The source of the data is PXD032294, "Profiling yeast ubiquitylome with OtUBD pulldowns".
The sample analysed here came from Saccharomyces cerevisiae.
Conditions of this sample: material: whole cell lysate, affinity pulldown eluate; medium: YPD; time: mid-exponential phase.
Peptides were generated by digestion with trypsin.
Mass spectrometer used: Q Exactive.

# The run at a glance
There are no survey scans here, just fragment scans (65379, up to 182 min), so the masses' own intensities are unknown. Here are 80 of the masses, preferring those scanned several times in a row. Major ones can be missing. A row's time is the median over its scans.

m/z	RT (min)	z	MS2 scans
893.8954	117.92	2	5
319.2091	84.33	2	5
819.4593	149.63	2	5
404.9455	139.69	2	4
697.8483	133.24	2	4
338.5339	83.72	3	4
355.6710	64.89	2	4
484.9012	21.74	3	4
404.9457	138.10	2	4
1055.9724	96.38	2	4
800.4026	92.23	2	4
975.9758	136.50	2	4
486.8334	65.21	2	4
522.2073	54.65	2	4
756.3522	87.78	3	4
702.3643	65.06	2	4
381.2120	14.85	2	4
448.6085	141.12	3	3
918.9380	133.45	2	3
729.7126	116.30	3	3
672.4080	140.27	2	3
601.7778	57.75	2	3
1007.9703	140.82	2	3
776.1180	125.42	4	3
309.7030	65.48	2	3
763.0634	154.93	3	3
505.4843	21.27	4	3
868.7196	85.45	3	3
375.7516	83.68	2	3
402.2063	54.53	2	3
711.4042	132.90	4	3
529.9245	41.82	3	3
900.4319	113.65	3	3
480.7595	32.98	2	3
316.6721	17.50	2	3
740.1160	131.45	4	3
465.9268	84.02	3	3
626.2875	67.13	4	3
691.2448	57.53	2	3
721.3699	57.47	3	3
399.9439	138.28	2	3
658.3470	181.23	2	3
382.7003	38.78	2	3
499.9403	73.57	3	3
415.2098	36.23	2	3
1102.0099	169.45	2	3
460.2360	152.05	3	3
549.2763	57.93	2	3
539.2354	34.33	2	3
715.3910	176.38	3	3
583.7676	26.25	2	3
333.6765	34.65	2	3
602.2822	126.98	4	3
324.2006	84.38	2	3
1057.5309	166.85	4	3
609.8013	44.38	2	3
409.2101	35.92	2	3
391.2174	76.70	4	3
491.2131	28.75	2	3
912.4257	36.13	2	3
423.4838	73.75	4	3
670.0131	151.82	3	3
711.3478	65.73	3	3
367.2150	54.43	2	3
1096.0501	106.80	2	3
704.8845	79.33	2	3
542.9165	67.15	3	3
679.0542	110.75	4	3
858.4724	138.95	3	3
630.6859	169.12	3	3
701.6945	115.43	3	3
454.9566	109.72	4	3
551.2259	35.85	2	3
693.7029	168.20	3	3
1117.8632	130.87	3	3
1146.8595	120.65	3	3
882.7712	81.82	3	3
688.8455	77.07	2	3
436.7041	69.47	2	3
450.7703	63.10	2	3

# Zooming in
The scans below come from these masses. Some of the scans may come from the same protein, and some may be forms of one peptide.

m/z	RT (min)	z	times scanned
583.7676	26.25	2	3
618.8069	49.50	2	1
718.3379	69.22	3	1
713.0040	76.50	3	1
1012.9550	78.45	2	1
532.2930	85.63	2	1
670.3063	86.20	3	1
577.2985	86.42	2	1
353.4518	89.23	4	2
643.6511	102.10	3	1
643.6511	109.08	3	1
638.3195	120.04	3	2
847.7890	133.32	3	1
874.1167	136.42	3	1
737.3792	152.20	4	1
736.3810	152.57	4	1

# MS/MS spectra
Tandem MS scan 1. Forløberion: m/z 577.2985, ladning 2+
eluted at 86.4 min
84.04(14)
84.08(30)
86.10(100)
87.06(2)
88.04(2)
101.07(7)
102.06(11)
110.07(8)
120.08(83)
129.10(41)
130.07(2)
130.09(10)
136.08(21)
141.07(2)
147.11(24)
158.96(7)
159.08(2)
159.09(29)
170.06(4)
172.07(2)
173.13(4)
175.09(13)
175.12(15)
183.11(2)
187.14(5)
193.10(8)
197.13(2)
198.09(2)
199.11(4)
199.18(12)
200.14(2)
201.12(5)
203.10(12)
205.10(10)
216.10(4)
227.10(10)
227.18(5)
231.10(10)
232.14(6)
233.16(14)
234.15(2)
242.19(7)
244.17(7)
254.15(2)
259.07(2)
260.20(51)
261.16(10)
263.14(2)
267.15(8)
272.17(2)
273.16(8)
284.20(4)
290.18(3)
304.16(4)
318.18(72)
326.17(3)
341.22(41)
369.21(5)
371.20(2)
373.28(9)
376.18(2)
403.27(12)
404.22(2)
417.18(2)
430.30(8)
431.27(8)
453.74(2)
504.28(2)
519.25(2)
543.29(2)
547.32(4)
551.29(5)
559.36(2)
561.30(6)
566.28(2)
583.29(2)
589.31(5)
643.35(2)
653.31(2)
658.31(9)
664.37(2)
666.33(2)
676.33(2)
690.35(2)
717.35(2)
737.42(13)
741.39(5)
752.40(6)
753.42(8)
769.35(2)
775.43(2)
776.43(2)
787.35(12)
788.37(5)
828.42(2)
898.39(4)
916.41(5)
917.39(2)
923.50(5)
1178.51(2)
Proposed peptide: TEWPEGIPPK
Est. probability: 0.99
Next best: none
Peak annotations:
84.04: imm E-18
84.08: imm K-17
86.10: imm L/I
102.06: imm E
129.10: y1-18
130.09: y1-17
147.11: y1
159.09: imm W
203.10: a2
231.10: b2
244.17: y2
341.22: y3
369.21: y7^2
417.18: b3
453.74: y8-17^2
737.42: y7
923.50: y8

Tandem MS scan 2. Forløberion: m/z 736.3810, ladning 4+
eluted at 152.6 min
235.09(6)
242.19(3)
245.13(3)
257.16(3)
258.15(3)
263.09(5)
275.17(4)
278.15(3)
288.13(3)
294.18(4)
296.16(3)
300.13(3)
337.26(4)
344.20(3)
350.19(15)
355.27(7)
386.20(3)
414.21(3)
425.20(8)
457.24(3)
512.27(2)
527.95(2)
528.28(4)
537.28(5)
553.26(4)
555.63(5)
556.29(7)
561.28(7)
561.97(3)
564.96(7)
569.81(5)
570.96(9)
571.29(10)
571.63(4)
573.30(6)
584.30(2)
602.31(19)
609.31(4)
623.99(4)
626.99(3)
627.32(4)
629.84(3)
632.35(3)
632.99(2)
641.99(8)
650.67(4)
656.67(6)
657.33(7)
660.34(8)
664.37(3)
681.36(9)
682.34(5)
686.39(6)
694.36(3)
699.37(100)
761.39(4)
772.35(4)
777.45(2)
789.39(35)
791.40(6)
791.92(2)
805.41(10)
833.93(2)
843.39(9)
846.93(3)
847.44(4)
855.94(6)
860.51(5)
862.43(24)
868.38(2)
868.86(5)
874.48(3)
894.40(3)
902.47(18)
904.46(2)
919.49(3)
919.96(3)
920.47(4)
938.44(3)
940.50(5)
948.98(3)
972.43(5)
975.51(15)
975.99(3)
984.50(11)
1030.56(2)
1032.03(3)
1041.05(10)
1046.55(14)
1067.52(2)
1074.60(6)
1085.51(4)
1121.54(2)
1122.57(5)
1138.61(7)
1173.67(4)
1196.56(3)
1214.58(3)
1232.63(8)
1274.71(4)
Proposed peptide: RQEFVEIKDIVDHTWALYPPTEQK
Est. probability: 0.99
Next best: none
Peak annotations:
242.19: internal-IK
257.16: y2-18
258.15: y2-17
275.17: y2
278.15: internal-PPT-18
288.13: internal-TW
296.16: internal-PPT
344.20: b8^3
350.19: y6^2
386.20: y3-18
414.21: b3
425.20: internal-PPTE
537.28: b13^3
553.26: internal-PPTEQ
561.28: b4
570.96: b14^3
573.30: b9^2
584.30: y5-18
602.31: y5
629.84: b10^2
632.35: a5
632.99: b15^3
656.67: b16^3
660.34: b5
681.36: y6-18
682.34: y6-17
694.36: b17^3
699.37: y6
761.39: a6
789.39: b6
805.41: b13^2
846.93: b14-18^2
847.44: b14-18^2 M+1
855.94: b14^2
862.43: y7
874.48: a7
902.47: b7
948.98: b15^2
975.51: y8
975.99: b16-17^2
984.50: b16^2
1030.56: b8
1032.03: b17-18^2
1041.05: b17^2
1046.55: y9
1122.57: b18^2
1232.63: y10

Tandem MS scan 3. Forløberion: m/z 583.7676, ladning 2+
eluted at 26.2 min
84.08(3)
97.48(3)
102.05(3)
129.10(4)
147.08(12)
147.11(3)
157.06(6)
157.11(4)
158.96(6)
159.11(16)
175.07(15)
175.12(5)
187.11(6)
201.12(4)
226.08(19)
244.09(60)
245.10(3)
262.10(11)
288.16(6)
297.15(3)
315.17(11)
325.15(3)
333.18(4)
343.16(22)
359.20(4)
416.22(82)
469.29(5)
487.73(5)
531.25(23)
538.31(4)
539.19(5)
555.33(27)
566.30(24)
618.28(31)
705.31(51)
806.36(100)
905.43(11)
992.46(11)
Proposed peptide: SSSVTSSN[Deamidated]GPSR
Est. probability: 0.99
Next best: none
Peak annotations:
147.08: a2
157.06: b2-18
157.11: y1-18
159.11: internal-SV-28
175.07: b2
175.12: y1
187.11: internal-SV
201.12: internal-VT
244.09: b3-18
262.10: b3
288.16: internal-SVT
343.16: b4-18
359.20: y3
416.22: y4
487.73: y10-18^2
531.25: y5
618.28: y6
705.31: y7
806.36: y8
905.43: y9
992.46: y10

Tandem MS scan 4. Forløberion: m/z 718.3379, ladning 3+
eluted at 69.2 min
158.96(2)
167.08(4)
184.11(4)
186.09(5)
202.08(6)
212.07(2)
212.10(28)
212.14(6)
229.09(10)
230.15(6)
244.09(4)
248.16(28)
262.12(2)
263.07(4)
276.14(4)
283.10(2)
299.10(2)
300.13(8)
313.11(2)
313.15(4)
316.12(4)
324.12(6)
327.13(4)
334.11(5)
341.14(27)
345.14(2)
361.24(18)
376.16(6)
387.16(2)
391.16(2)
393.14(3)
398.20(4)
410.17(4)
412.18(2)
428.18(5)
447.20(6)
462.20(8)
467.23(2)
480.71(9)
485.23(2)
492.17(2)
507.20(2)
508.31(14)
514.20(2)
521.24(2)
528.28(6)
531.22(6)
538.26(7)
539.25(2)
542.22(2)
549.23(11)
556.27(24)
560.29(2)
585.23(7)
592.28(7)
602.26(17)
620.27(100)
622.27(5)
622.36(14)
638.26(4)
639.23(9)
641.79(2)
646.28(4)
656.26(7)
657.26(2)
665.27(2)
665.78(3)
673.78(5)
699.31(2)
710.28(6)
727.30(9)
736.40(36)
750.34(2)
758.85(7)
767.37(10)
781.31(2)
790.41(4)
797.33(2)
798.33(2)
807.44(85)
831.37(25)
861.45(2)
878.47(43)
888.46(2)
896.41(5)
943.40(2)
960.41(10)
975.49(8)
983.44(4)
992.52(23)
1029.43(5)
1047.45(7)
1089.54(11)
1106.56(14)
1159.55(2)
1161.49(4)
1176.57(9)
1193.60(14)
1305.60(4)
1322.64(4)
Proposed peptide: KM[Oxidation]DASAPNESNNAANNFLTK
Est. probability: 0.99
Next best: none
Peak annotations:
184.11: internal-PN-28
186.09: internal-NA
202.08: internal-SN
212.10: internal-PN
212.14: b2-64
229.09: internal-NN
230.15: y2-18
244.09: internal-NE
248.16: y2
262.12: internal-NF
263.07: internal-M[Oxidation]D
276.14: b2
300.13: internal-NNA
316.12: internal-SNN
334.11: internal-M[Oxidation]DA
341.14: internal-PNE
361.24: y3
376.16: internal-NNF
387.16: internal-SNNA
391.16: b3
398.20: b4-64
412.18: internal-APNE
428.18: internal-PNES
447.20: internal-ANNF
462.20: b4
480.71: b9^2
485.23: b5-64
508.31: y4
521.24: a5
531.22: b5-18
542.22: internal-PNESN
549.23: b5
556.27: b6-64
592.28: a6
602.26: b6-18
620.27: b6
622.36: y5
638.26: b12^2
656.26: internal-PNESNN
665.27: b13-17^2
673.78: b13^2
699.31: b7-18
736.40: y6
758.85: y14-17^2
767.37: y14^2
790.41: y7-17
807.44: y7
831.37: b8
861.45: y8-17
878.47: y8
896.41: b9-64
960.41: b9
975.49: y9-17
983.44: b10-64
992.52: y9
1029.43: b10-18
1089.54: y10-17
1106.56: y10
1161.49: b11
1176.57: y11-17
1193.60: y11
1305.60: y12-17
1322.64: y12

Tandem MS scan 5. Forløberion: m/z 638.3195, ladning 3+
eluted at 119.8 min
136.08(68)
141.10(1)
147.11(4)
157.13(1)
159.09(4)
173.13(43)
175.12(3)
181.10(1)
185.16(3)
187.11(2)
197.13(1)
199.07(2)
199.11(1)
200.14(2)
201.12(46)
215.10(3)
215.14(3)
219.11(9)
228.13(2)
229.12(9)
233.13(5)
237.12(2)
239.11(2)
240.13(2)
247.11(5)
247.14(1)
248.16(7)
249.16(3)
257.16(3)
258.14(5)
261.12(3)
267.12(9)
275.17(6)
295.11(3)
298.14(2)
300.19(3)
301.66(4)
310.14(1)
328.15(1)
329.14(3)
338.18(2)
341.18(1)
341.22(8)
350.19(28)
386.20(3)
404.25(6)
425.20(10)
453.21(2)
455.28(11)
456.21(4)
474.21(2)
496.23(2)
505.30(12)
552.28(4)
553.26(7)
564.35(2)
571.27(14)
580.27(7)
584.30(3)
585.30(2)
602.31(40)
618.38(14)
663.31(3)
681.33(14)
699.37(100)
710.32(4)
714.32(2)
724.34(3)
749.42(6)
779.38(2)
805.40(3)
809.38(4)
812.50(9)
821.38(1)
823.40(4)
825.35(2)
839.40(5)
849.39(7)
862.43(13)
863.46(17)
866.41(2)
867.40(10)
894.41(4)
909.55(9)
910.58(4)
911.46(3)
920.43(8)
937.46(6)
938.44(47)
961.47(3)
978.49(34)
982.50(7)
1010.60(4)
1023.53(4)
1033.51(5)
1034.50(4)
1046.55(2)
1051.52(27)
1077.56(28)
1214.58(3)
Relative to scan 2, the neutral mass is about 1029.56 Da lighter. Shared peaks include that scan's y2, y5, y6, y6^2, y7 and y9.
Proposed peptide: DIVDHTWALYPPTEQK
Est. probability: 0.99
Next best: none
Peak annotations:
136.08: imm Y
147.11: y1
159.09: imm W
181.10: internal-PT-18
187.11: internal-VD-28
199.11: internal-PT
201.12: a2
215.10: internal-VD
229.12: b2
233.13: internal-YP-28
239.11: internal-HT
257.16: y2-18
258.14: y2-17
261.12: internal-YP
275.17: y2
300.19: a3
301.66: y5^2
310.14: internal-PTE-18
328.15: internal-PTE
341.18: y6-18^2
350.19: y6^2
386.20: y3-18
425.20: b4-18
453.21: internal-VDHT
456.21: internal-PTEQ
496.23: internal-HTWA
552.28: a5
553.26: internal-PPTEQ
580.27: b5
584.30: y5-18
602.31: y5
663.31: b6-18
699.37: y6
839.40: a7
849.39: b7-18
862.43: y7
867.40: b7
920.43: b8-18
938.44: b8
1023.53: a9
1033.51: b9-18
1046.55: y9
1051.52: b9
1214.58: b10

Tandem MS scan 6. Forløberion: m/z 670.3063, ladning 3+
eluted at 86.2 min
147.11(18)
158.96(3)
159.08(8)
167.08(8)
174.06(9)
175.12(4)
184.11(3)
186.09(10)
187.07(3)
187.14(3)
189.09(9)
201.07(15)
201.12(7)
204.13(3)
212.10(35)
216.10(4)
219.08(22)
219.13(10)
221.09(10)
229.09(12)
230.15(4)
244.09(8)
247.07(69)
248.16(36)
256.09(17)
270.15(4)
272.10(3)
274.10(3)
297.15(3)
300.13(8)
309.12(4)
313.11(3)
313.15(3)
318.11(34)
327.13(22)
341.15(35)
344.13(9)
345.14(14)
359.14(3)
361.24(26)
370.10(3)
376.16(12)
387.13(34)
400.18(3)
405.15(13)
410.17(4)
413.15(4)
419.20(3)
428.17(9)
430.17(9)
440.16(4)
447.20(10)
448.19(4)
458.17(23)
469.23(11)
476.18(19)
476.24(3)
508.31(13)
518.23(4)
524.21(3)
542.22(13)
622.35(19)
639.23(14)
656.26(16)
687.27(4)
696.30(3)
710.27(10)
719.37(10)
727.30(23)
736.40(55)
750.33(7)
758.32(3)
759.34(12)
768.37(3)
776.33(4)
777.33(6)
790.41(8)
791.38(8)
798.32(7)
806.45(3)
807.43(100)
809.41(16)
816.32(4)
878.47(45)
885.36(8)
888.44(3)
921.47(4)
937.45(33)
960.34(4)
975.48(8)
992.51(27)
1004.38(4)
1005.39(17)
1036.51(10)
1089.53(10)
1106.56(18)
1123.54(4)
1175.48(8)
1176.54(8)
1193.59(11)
Against scan 4, this peptide measures about 144.09 Da lighter. Recurring here: that scan's y4, y5, y6, y7, y8, y9, y10 and y11. Moved by the same mass: scan 4's b3 to 247.07 (b2 here), b4 to 318.11 (b3 here), b5 to 405.15 (b4 here), b6 to 476.18 (b5 here), b8 to 687.27 (b7 here).
Proposed peptide: MDASAPNESNNAANNFLTK
Est. probability: 0.99
Next best: none
Peak annotations:
147.11: y1
159.08: internal-AS
184.11: internal-PN-28
186.09: internal-NA
187.07: internal-DA
212.10: internal-PN
216.10: internal-NE-28
219.08: a2
229.09: internal-NN
230.15: y2-18
244.09: internal-NE
247.07: b2
248.16: y2
256.09: internal-DAS-18
274.10: internal-DAS
300.13: internal-NNA
318.11: b3
341.15: internal-PNE
345.14: internal-DASA
361.24: y3
376.16: internal-NNF
387.13: b4-18
405.15: b4
428.17: internal-PNES
447.20: internal-ANNF
448.19: a5
458.17: b5-18
476.18: b5
508.31: y4
542.22: internal-PNESN
622.35: y5
656.26: internal-PNESNN
687.27: b7
719.37: y6-17
736.40: y6
790.41: y7-17
807.43: y7
816.32: b8
878.47: y8
975.48: y9-17
992.51: y9
1089.53: y10-17
1106.56: y10
1193.59: y11

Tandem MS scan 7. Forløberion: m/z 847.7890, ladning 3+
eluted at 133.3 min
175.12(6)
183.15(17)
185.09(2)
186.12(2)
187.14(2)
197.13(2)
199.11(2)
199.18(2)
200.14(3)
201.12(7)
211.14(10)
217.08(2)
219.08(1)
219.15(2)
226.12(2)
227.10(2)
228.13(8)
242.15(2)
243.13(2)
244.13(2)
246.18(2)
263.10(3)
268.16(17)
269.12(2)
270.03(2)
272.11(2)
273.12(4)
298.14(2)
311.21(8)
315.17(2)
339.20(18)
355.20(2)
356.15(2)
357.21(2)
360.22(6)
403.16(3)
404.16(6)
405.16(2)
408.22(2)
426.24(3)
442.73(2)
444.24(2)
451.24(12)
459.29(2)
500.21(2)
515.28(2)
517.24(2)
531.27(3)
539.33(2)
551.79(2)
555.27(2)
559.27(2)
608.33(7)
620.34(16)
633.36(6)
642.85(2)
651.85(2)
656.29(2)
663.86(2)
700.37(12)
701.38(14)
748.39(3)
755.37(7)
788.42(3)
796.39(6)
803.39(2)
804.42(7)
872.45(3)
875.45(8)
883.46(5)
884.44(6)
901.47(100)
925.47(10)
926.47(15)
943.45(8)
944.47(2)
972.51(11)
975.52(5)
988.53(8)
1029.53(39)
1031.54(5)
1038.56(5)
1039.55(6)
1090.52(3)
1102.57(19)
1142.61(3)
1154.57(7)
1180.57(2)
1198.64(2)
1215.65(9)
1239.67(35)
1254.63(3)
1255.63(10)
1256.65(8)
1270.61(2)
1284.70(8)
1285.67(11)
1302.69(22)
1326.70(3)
Proposed peptide: KN[Deamidated]SISGLSSLNLSPLGAPGNSSVNVK
Est. probability: 0.95
Next best: none
Peak annotations:
183.15: internal-PL-28
185.09: internal-SP
200.14: internal-LN-28
201.12: internal-SI
211.14: internal-PL
226.12: b2-18
227.10: b2-17
228.13: internal-LN
242.15: internal-LGA
244.13: b2
246.18: y2
268.16: internal-PLG
269.12: internal-PGN
315.17: internal-SLN
339.20: internal-PLGA
355.20: internal-SPLG
360.22: y3
426.24: b4-18
442.73: y9-17^2
444.24: b4
451.24: y9^2
459.29: y4
515.28: y11^2
531.27: b5
551.79: b11^2
608.33: b12^2
620.34: y13^2
633.36: y6
642.85: b13-18^2
651.85: b13^2
663.86: y14^2
700.37: b14^2
701.38: b7
748.39: b15-17^2
788.42: b8
804.42: y8
875.45: b9
883.46: y9-18
884.44: y9-17
901.47: y9
972.51: y10
988.53: b10
1029.53: y11
1102.57: b11
1142.61: y12
1198.64: b12-17
1215.65: b12
1239.67: y13
1284.70: b13-18
1285.67: b13-17
1302.69: b13
1326.70: y14

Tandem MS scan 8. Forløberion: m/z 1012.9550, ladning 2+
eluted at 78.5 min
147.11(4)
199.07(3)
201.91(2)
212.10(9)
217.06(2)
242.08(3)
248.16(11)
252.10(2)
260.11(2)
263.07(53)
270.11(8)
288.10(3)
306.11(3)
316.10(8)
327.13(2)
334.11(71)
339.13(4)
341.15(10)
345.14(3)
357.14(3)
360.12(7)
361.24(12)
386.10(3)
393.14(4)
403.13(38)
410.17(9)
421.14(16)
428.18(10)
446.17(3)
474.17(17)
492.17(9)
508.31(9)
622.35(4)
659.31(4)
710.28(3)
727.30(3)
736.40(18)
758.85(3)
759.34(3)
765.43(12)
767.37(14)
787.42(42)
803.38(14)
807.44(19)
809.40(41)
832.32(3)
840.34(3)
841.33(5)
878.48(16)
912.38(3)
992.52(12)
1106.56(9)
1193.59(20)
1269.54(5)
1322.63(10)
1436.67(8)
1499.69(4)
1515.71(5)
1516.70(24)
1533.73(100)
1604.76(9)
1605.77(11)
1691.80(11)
Against scan 6, this peptide measures about 16.00 Da heavier. The peaks in common include scan 6's y4, y5, y6, y7, y8, y9, y10 and y11. Moved by the same mass: that scan's b2 to 263.07, b3 to 334.11, b4 to 421.14, b5 to 492.17, b8 to 832.32.
Proposed peptide: M[Oxidation]DASAPNESNNAANNFLTK
Est. probability: 0.99
Next best: none
Peak annotations:
147.11: y1
199.07: b2-64
212.10: internal-PN
248.16: y2
263.07: b2
270.11: b3-64
306.11: a3
316.10: b3-18
334.11: b3
341.15: internal-PNE
345.14: internal-DASA
357.14: b4-64
361.24: y3
393.14: a4
403.13: b4-18
421.14: b4
428.18: b5-64
474.17: b5-18
492.17: b5
508.31: y4
622.35: y5
736.40: y6
758.85: y14-17^2
767.37: y14^2
807.44: y7
832.32: b8
878.48: y8
992.52: y9
1106.56: y10
1193.59: y11
1322.63: y12
1436.67: y13
1515.71: y14-18
1516.70: y14-17
1533.73: y14
1604.76: y15
1605.77: y15 M+1
1691.80: y16

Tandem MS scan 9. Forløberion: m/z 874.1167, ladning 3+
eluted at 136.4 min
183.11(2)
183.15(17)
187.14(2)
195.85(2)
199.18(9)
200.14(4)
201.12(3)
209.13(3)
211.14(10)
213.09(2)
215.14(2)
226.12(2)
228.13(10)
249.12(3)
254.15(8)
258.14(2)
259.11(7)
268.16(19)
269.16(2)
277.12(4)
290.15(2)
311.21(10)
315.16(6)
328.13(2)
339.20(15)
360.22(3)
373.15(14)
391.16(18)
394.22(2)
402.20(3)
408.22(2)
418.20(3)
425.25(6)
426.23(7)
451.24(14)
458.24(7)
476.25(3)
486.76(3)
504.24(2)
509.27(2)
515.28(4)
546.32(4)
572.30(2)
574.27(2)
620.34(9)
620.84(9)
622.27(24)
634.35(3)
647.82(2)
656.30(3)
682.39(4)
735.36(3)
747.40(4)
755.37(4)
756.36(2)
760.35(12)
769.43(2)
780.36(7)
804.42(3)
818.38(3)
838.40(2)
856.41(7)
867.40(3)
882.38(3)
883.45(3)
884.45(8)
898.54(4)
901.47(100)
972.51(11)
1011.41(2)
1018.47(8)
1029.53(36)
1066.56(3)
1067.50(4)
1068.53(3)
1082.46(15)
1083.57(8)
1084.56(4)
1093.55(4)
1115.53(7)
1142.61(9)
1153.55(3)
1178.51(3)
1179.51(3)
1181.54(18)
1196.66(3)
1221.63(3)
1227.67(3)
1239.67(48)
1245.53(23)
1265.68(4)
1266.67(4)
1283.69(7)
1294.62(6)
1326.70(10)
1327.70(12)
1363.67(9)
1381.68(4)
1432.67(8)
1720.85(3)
Relative to scan 7, the neutral mass is about 78.98 Da heavier. Shared peaks include that scan's y9, y9^2, y10, y11, y12, y13, y13^2 and y14. Shifted by that mass: scan 7's b7 to 780.36, b8 to 867.40, b10 to 1067.50, b11 to 1181.54, b12 to 1294.62.
Proposed peptide: KNSIS[Phospho]GLSSLNLSPLGAPGNSSVNVK
Est. probability: 0.70
Next best: KNS[Phospho]ISGLSSLNLSPLGAPGNSSVNVK (prob. 0.25)
The fragments leave the site open.
Peak annotations for the first candidate:
183.11: internal-SI-18
183.15: internal-PL-28
200.14: internal-LN-28
201.12: internal-SI
211.14: internal-PL
226.12: b2-17
228.13: internal-LN
258.14: internal-GLS
268.16: internal-PLG
315.16: internal-NSI
339.20: internal-PLGA
360.22: y3
402.20: internal-SSLN
425.25: b4-18
426.23: b4-17
451.24: y9^2
486.76: y10^2
546.32: y5
620.34: y13^2
620.84: y13^2 M+1
647.82: b12^2
682.39: b7-98
747.40: y7
769.43: b8-98
780.36: b7
804.42: y8
867.40: b8
883.45: y9-18
884.45: y9-17
901.47: y9
972.51: y10
1029.53: y11
1067.50: b10
1083.57: b11-98
1142.61: y12
1153.55: a11
1181.54: b11
1196.66: b12-98
1239.67: y13
1283.69: b13-98
1294.62: b12
1326.70: y14
1327.70: y14 M+1
1363.67: b13-18
1381.68: b13

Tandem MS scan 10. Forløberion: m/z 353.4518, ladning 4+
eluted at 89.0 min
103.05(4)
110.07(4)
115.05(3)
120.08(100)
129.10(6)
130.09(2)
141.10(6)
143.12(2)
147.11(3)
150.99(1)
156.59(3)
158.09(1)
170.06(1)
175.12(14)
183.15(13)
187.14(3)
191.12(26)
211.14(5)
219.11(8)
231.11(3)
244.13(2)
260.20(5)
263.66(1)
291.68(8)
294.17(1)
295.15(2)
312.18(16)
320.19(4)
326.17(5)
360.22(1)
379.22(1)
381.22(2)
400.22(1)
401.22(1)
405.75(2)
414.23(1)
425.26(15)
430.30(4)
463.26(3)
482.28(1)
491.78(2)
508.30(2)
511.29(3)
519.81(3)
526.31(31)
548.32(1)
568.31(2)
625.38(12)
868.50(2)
Proposed peptide: FAPLDK[GG]VTLHR
Est. probability: 0.85
Next best: none of these (prob. 0.15)
Peak annotations:
110.07: imm H
120.08: imm F
156.59: y2^2
158.09: y1-17
175.12: y1
183.15: internal-PL-28
191.12: a2
211.14: internal-PL
219.11: b2
263.66: y4^2
294.17: y2-18
295.15: y2-17
312.18: y2
326.17: internal-PLD
425.26: y3
491.78: y7^2
508.30: y4-18
526.31: y4
548.32: y8^2
568.31: internal-PLDK[GG]
625.38: y5

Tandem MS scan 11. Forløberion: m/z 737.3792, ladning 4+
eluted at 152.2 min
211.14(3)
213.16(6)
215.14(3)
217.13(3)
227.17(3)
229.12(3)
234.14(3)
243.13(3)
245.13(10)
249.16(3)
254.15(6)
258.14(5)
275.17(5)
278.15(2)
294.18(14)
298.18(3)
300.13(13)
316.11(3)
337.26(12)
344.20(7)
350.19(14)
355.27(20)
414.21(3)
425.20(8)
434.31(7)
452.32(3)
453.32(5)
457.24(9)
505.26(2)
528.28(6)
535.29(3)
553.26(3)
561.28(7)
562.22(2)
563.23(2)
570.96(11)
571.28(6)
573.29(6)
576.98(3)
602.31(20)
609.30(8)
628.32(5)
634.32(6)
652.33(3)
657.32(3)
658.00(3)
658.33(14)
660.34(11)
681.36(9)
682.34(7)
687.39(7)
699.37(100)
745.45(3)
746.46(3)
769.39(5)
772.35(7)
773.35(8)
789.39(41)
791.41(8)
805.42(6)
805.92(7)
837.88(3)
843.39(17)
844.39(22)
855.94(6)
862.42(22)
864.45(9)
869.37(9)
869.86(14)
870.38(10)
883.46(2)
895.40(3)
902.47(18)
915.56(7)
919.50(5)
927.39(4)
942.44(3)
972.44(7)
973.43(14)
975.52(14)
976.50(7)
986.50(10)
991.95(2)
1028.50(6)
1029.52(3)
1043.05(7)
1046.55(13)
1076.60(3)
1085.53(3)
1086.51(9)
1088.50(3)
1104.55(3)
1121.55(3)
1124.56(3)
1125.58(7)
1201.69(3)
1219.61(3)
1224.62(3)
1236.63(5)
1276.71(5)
Compared with scan 2, the neutral mass is about 3.99 Da heavier. The peaks in common include that scan's b14^3, y2, y5, y6, y6^2, y7, y8 and y9. Moved by the same mass, divided by the ion's charge: that scan's b15^3 to 634.32, b16^2 to 986.50, b16^3 to 658.00, b17^2 to 1043.05, b18^2 to 1124.56.
Proposed peptide: RQEFVEIKDIVDHTW[Trp->Kynurenin]ALYPPTEQK
Est. probability: 0.90
Next best: none
Peak annotations:
213.16: internal-IV
215.14: internal-EI-28
229.12: internal-VE
243.13: internal-EI
258.14: y2-17
275.17: y2
344.20: b8^3
350.19: y6^2
414.21: b3
425.20: internal-PPTE
505.26: y4
553.26: internal-PPTEQ
561.28: b4
570.96: b14^3
573.29: b9^2
602.31: y5
634.32: b15^3
658.00: b16^3
660.34: b5
681.36: y6-18
682.34: y17^3
699.37: y6
772.35: b6-17
789.39: b6
805.42: b13^2
805.92: b13^2 M+1
855.94: b14^2
862.42: y7
902.47: b7
975.52: y8
986.50: b16^2
1029.52: y9-17
1043.05: b17^2
1046.55: y9
1124.56: b18^2
1219.61: y10-17
1236.63: y10

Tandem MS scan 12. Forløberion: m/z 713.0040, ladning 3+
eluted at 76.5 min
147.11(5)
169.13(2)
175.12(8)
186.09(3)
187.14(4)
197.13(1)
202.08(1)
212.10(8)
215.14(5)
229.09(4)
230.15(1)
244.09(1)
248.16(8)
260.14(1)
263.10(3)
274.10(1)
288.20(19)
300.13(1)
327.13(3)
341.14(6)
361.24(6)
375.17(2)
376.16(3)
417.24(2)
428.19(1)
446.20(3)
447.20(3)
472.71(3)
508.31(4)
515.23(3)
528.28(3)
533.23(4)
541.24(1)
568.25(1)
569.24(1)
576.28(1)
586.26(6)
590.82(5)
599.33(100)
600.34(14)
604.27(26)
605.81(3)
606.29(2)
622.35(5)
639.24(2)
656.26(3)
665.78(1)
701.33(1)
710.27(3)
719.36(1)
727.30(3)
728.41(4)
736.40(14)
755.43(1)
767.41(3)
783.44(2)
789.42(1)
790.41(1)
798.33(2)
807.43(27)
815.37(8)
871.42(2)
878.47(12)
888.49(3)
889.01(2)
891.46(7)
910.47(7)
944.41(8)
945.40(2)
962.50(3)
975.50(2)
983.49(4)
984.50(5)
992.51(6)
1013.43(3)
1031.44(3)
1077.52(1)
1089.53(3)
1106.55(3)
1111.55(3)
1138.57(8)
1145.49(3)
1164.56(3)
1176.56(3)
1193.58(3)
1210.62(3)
Relative to scan 4, the neutral mass is about 16.00 Da lighter. Shared peaks include scan 4's y4, y5, y6, y7, y8, y9, y10 and y11. Moved by the same mass: scan 4's b2 to 260.14, b3 to 375.17, b4 to 446.20, b5 to 533.23, b6 to 604.27.
Proposed peptide: KMDASAPNESNNAANNFLTK
Est. probability: 0.99
Next best: none
Peak annotations:
147.11: y1
230.15: y2-18
248.16: y2
260.14: b2
274.10: internal-DAS
300.13: internal-NNA
341.14: internal-PNE
361.24: y3
375.17: b3
376.16: internal-NNF
446.20: b4
447.20: internal-ANNF
472.71: b9^2
508.31: y4
515.23: b5-18
533.23: b5
576.28: a6
586.26: b6-18
604.27: b6
622.35: y5
656.26: internal-PNESNN
665.78: b13^2
701.33: b7
719.36: y6-17
736.40: y6
789.42: y7-18
790.41: y7-17
798.33: b8-17
807.43: y7
815.37: b8
878.47: y8
944.41: b9
975.50: y9-17
992.51: y9
1013.43: b10-18
1031.44: b10
1089.53: y10-17
1106.55: y10
1145.49: b11
1176.56: y11-17
1193.58: y11

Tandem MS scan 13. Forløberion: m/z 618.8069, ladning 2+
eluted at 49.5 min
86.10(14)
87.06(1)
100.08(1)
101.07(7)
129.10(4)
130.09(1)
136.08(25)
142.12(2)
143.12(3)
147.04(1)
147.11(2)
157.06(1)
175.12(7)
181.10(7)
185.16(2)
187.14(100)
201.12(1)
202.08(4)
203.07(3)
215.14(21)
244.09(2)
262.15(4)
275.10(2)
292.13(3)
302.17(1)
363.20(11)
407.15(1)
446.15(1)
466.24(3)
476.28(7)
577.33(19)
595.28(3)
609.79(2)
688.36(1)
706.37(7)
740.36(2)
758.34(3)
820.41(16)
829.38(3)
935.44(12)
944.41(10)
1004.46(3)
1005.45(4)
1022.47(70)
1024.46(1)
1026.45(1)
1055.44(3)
Proposed peptide: TLSDNETITSR
Est. probability: 0.99
Next best: none
Peak annotations:
86.10: imm L/I
87.06: imm N
175.12: y1
187.14: a2
201.12: internal-LS
203.07: internal-SD
215.14: b2
244.09: internal-NE
262.15: y2
302.17: b3
363.20: y3
446.15: internal-SDNE
476.28: y4
577.33: y5
609.79: prec-18^2
688.36: y6-18
706.37: y6
820.41: y7
935.44: y8
1004.46: y9-18
1005.45: y9-17
1022.47: y9

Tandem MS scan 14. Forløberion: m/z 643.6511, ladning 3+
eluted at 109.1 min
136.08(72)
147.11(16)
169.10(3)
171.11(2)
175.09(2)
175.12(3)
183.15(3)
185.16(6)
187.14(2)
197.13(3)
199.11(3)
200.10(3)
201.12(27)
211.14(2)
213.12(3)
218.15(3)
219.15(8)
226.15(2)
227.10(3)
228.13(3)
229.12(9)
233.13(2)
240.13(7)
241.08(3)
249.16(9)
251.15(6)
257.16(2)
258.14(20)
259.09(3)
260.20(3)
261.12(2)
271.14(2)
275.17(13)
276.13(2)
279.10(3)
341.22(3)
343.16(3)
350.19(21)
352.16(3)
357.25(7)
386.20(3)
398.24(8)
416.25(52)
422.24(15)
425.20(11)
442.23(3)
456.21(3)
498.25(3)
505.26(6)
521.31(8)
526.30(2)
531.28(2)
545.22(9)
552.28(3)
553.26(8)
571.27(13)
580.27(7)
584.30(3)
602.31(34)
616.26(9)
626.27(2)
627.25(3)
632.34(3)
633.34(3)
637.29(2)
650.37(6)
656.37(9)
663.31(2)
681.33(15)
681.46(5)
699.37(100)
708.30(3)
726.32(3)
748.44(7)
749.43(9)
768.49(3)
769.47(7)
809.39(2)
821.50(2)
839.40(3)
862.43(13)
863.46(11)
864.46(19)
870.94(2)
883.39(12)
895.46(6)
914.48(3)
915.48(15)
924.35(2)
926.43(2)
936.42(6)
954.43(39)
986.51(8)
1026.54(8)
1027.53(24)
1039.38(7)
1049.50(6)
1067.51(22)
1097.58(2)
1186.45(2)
Relative to scan 5, this peptide measures about 15.99 Da heavier. Shared peaks include that scan's b2, b5, y1, y2, y5, y6, y6^2 and y7. Shifted by that mass: that scan's b7 to 883.39, b8 to 954.43, b9 to 1067.51.
Proposed peptide: DIVDHTW[Oxidation]ALYPPTEQK
Est. probability: 0.75
Next best: none of these (prob. 0.25)
Peak annotations:
136.08: imm Y
147.11: y1
171.11: internal-PT-28
199.11: internal-PT
201.12: a2
229.12: b2
233.13: internal-YP-28
257.16: y2-18
258.14: y2-17
261.12: internal-YP
275.17: y2
350.19: y6^2
352.16: internal-VDH
386.20: y3-18
425.20: b4-18
456.21: internal-PTEQ
505.26: y4
552.28: a5
553.26: internal-PPTEQ
580.27: b5
584.30: y5-18
602.31: y5
663.31: b6-18
699.37: y6
862.43: y7
883.39: b7
926.43: a8
936.42: b8-18
954.43: b8
1049.50: b9-18
1067.51: b9

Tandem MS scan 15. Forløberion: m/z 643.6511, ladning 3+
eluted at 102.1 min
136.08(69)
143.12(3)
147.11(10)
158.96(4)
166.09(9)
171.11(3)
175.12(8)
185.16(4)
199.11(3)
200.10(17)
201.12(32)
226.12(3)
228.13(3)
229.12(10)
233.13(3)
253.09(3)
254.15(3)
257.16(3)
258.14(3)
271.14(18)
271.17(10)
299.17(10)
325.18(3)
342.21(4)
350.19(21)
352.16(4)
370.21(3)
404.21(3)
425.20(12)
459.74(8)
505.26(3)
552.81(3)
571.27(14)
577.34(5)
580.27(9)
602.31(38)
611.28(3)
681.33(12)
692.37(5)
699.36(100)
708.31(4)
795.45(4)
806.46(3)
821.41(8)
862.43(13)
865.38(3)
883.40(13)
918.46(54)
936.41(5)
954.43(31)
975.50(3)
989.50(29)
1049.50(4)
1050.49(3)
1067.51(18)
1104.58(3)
Against scan 5, the neutral mass is about 15.99 Da heavier. The peaks in common include that scan's b2, b5, y1, y5, y6, y6^2 and y7. Moved by the same mass: that scan's b7 to 883.40, b8 to 954.43, b9 to 1067.51.
Proposed peptide: DIVDHTW[Oxidation]ALYPPTEQK
Est. probability: 0.75
Next best: none of these (prob. 0.25)
Peak annotations:
136.08: imm Y
147.11: y1
171.11: internal-PT-28
199.11: internal-PT
201.12: a2
229.12: b2
253.09: internal-DH
257.16: y2-18
258.14: y2-17
350.19: y6^2
352.16: internal-VDH
404.21: y3
425.20: b4-18
505.26: y4
580.27: b5
602.31: y5
699.36: y6
862.43: y7
865.38: b7-18
883.40: b7
936.41: b8-18
954.43: b8
975.50: y8
1049.50: b9-18
1067.51: b9

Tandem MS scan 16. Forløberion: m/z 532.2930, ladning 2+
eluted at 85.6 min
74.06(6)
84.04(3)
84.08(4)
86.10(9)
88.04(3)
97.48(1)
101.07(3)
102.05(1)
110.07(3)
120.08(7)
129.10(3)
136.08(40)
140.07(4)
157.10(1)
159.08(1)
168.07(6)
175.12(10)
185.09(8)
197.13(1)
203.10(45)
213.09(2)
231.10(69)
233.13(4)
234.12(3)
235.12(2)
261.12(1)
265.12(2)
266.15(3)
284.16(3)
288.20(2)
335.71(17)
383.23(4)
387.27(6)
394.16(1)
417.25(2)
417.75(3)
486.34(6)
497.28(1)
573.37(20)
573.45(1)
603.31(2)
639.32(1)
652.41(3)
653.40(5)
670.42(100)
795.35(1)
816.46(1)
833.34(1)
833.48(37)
Proposed peptide: TEYPSVVLR
Est. probability: 0.99
Next best: none
Peak annotations:
74.06: a1
84.04: imm E-18
86.10: imm L/I
102.05: imm E
136.08: imm Y
157.10: internal-PS-28
175.12: y1
185.09: internal-PS
203.10: a2
213.09: b2-18
231.10: b2
233.13: internal-YP-28
261.12: internal-YP
266.15: internal-PSV-18
284.16: internal-PSV
288.20: y2
335.71: y6^2
383.23: internal-PSVV
387.27: y3
394.16: b3
417.25: y7^2
486.34: y4
573.37: y5
652.41: y6-18
653.40: y6-17
670.42: y6
816.46: y7-17
833.48: y7

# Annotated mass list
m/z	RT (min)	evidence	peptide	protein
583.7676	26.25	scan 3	SSSVTSSN[Deamidated]GPSR	ALY2
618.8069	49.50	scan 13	TLSDNETITSR	ALY2
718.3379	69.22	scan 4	KM[Oxidation]DASAPNESNNAANNFLTK	ALY2
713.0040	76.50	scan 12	KMDASAPNESNNAANNFLTK	ALY2
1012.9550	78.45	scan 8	M[Oxidation]DASAPNESNNAANNFLTK	ALY2
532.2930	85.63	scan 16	TEYPSVVLR	ALY2
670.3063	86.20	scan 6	MDASAPNESNNAANNFLTK	ALY2
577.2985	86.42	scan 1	TEWPEGIPPK	ALY2 (or a close relative)
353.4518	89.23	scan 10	FAPLDK[GG]VTLHR	ALY2 (or a close relative)
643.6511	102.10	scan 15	DIVDHTW[Oxidation]ALYPPTEQK (uncertain)	ALY2, if the peptide is right
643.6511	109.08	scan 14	DIVDHTW[Oxidation]ALYPPTEQK (uncertain)	ALY2, if the peptide is right
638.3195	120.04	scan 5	DIVDHTWALYPPTEQK	ALY2
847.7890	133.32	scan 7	KN[Deamidated]SISGLSSLNLSPLGAPGNSSVNVK	ALY2
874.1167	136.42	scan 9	KNSIS[Phospho]GLSSLNLSPLGAPGNSSVNVK (site uncertain)	ALY2
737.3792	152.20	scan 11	RQEFVEIKDIVDHTW[Trp->Kynurenin]ALYPPTEQK	ALY2
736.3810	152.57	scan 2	RQEFVEIKDIVDHTWALYPPTEQK	ALY2

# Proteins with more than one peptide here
- Scans 1, 2, 3, 4, 5, 6, 7, 8, 9, 10, 11, 12, 13 and 16: 10 peptides of Arrestin-related trafficking adapter 3 (ALY2, P47029). These scans cover residues 54-62, 88-121, 125-144, 153-189, 199-210 and 387-397 of its 1046 residues. 2 of the peptides could also come from a close relative. Scans 14 and 15 may belong here too.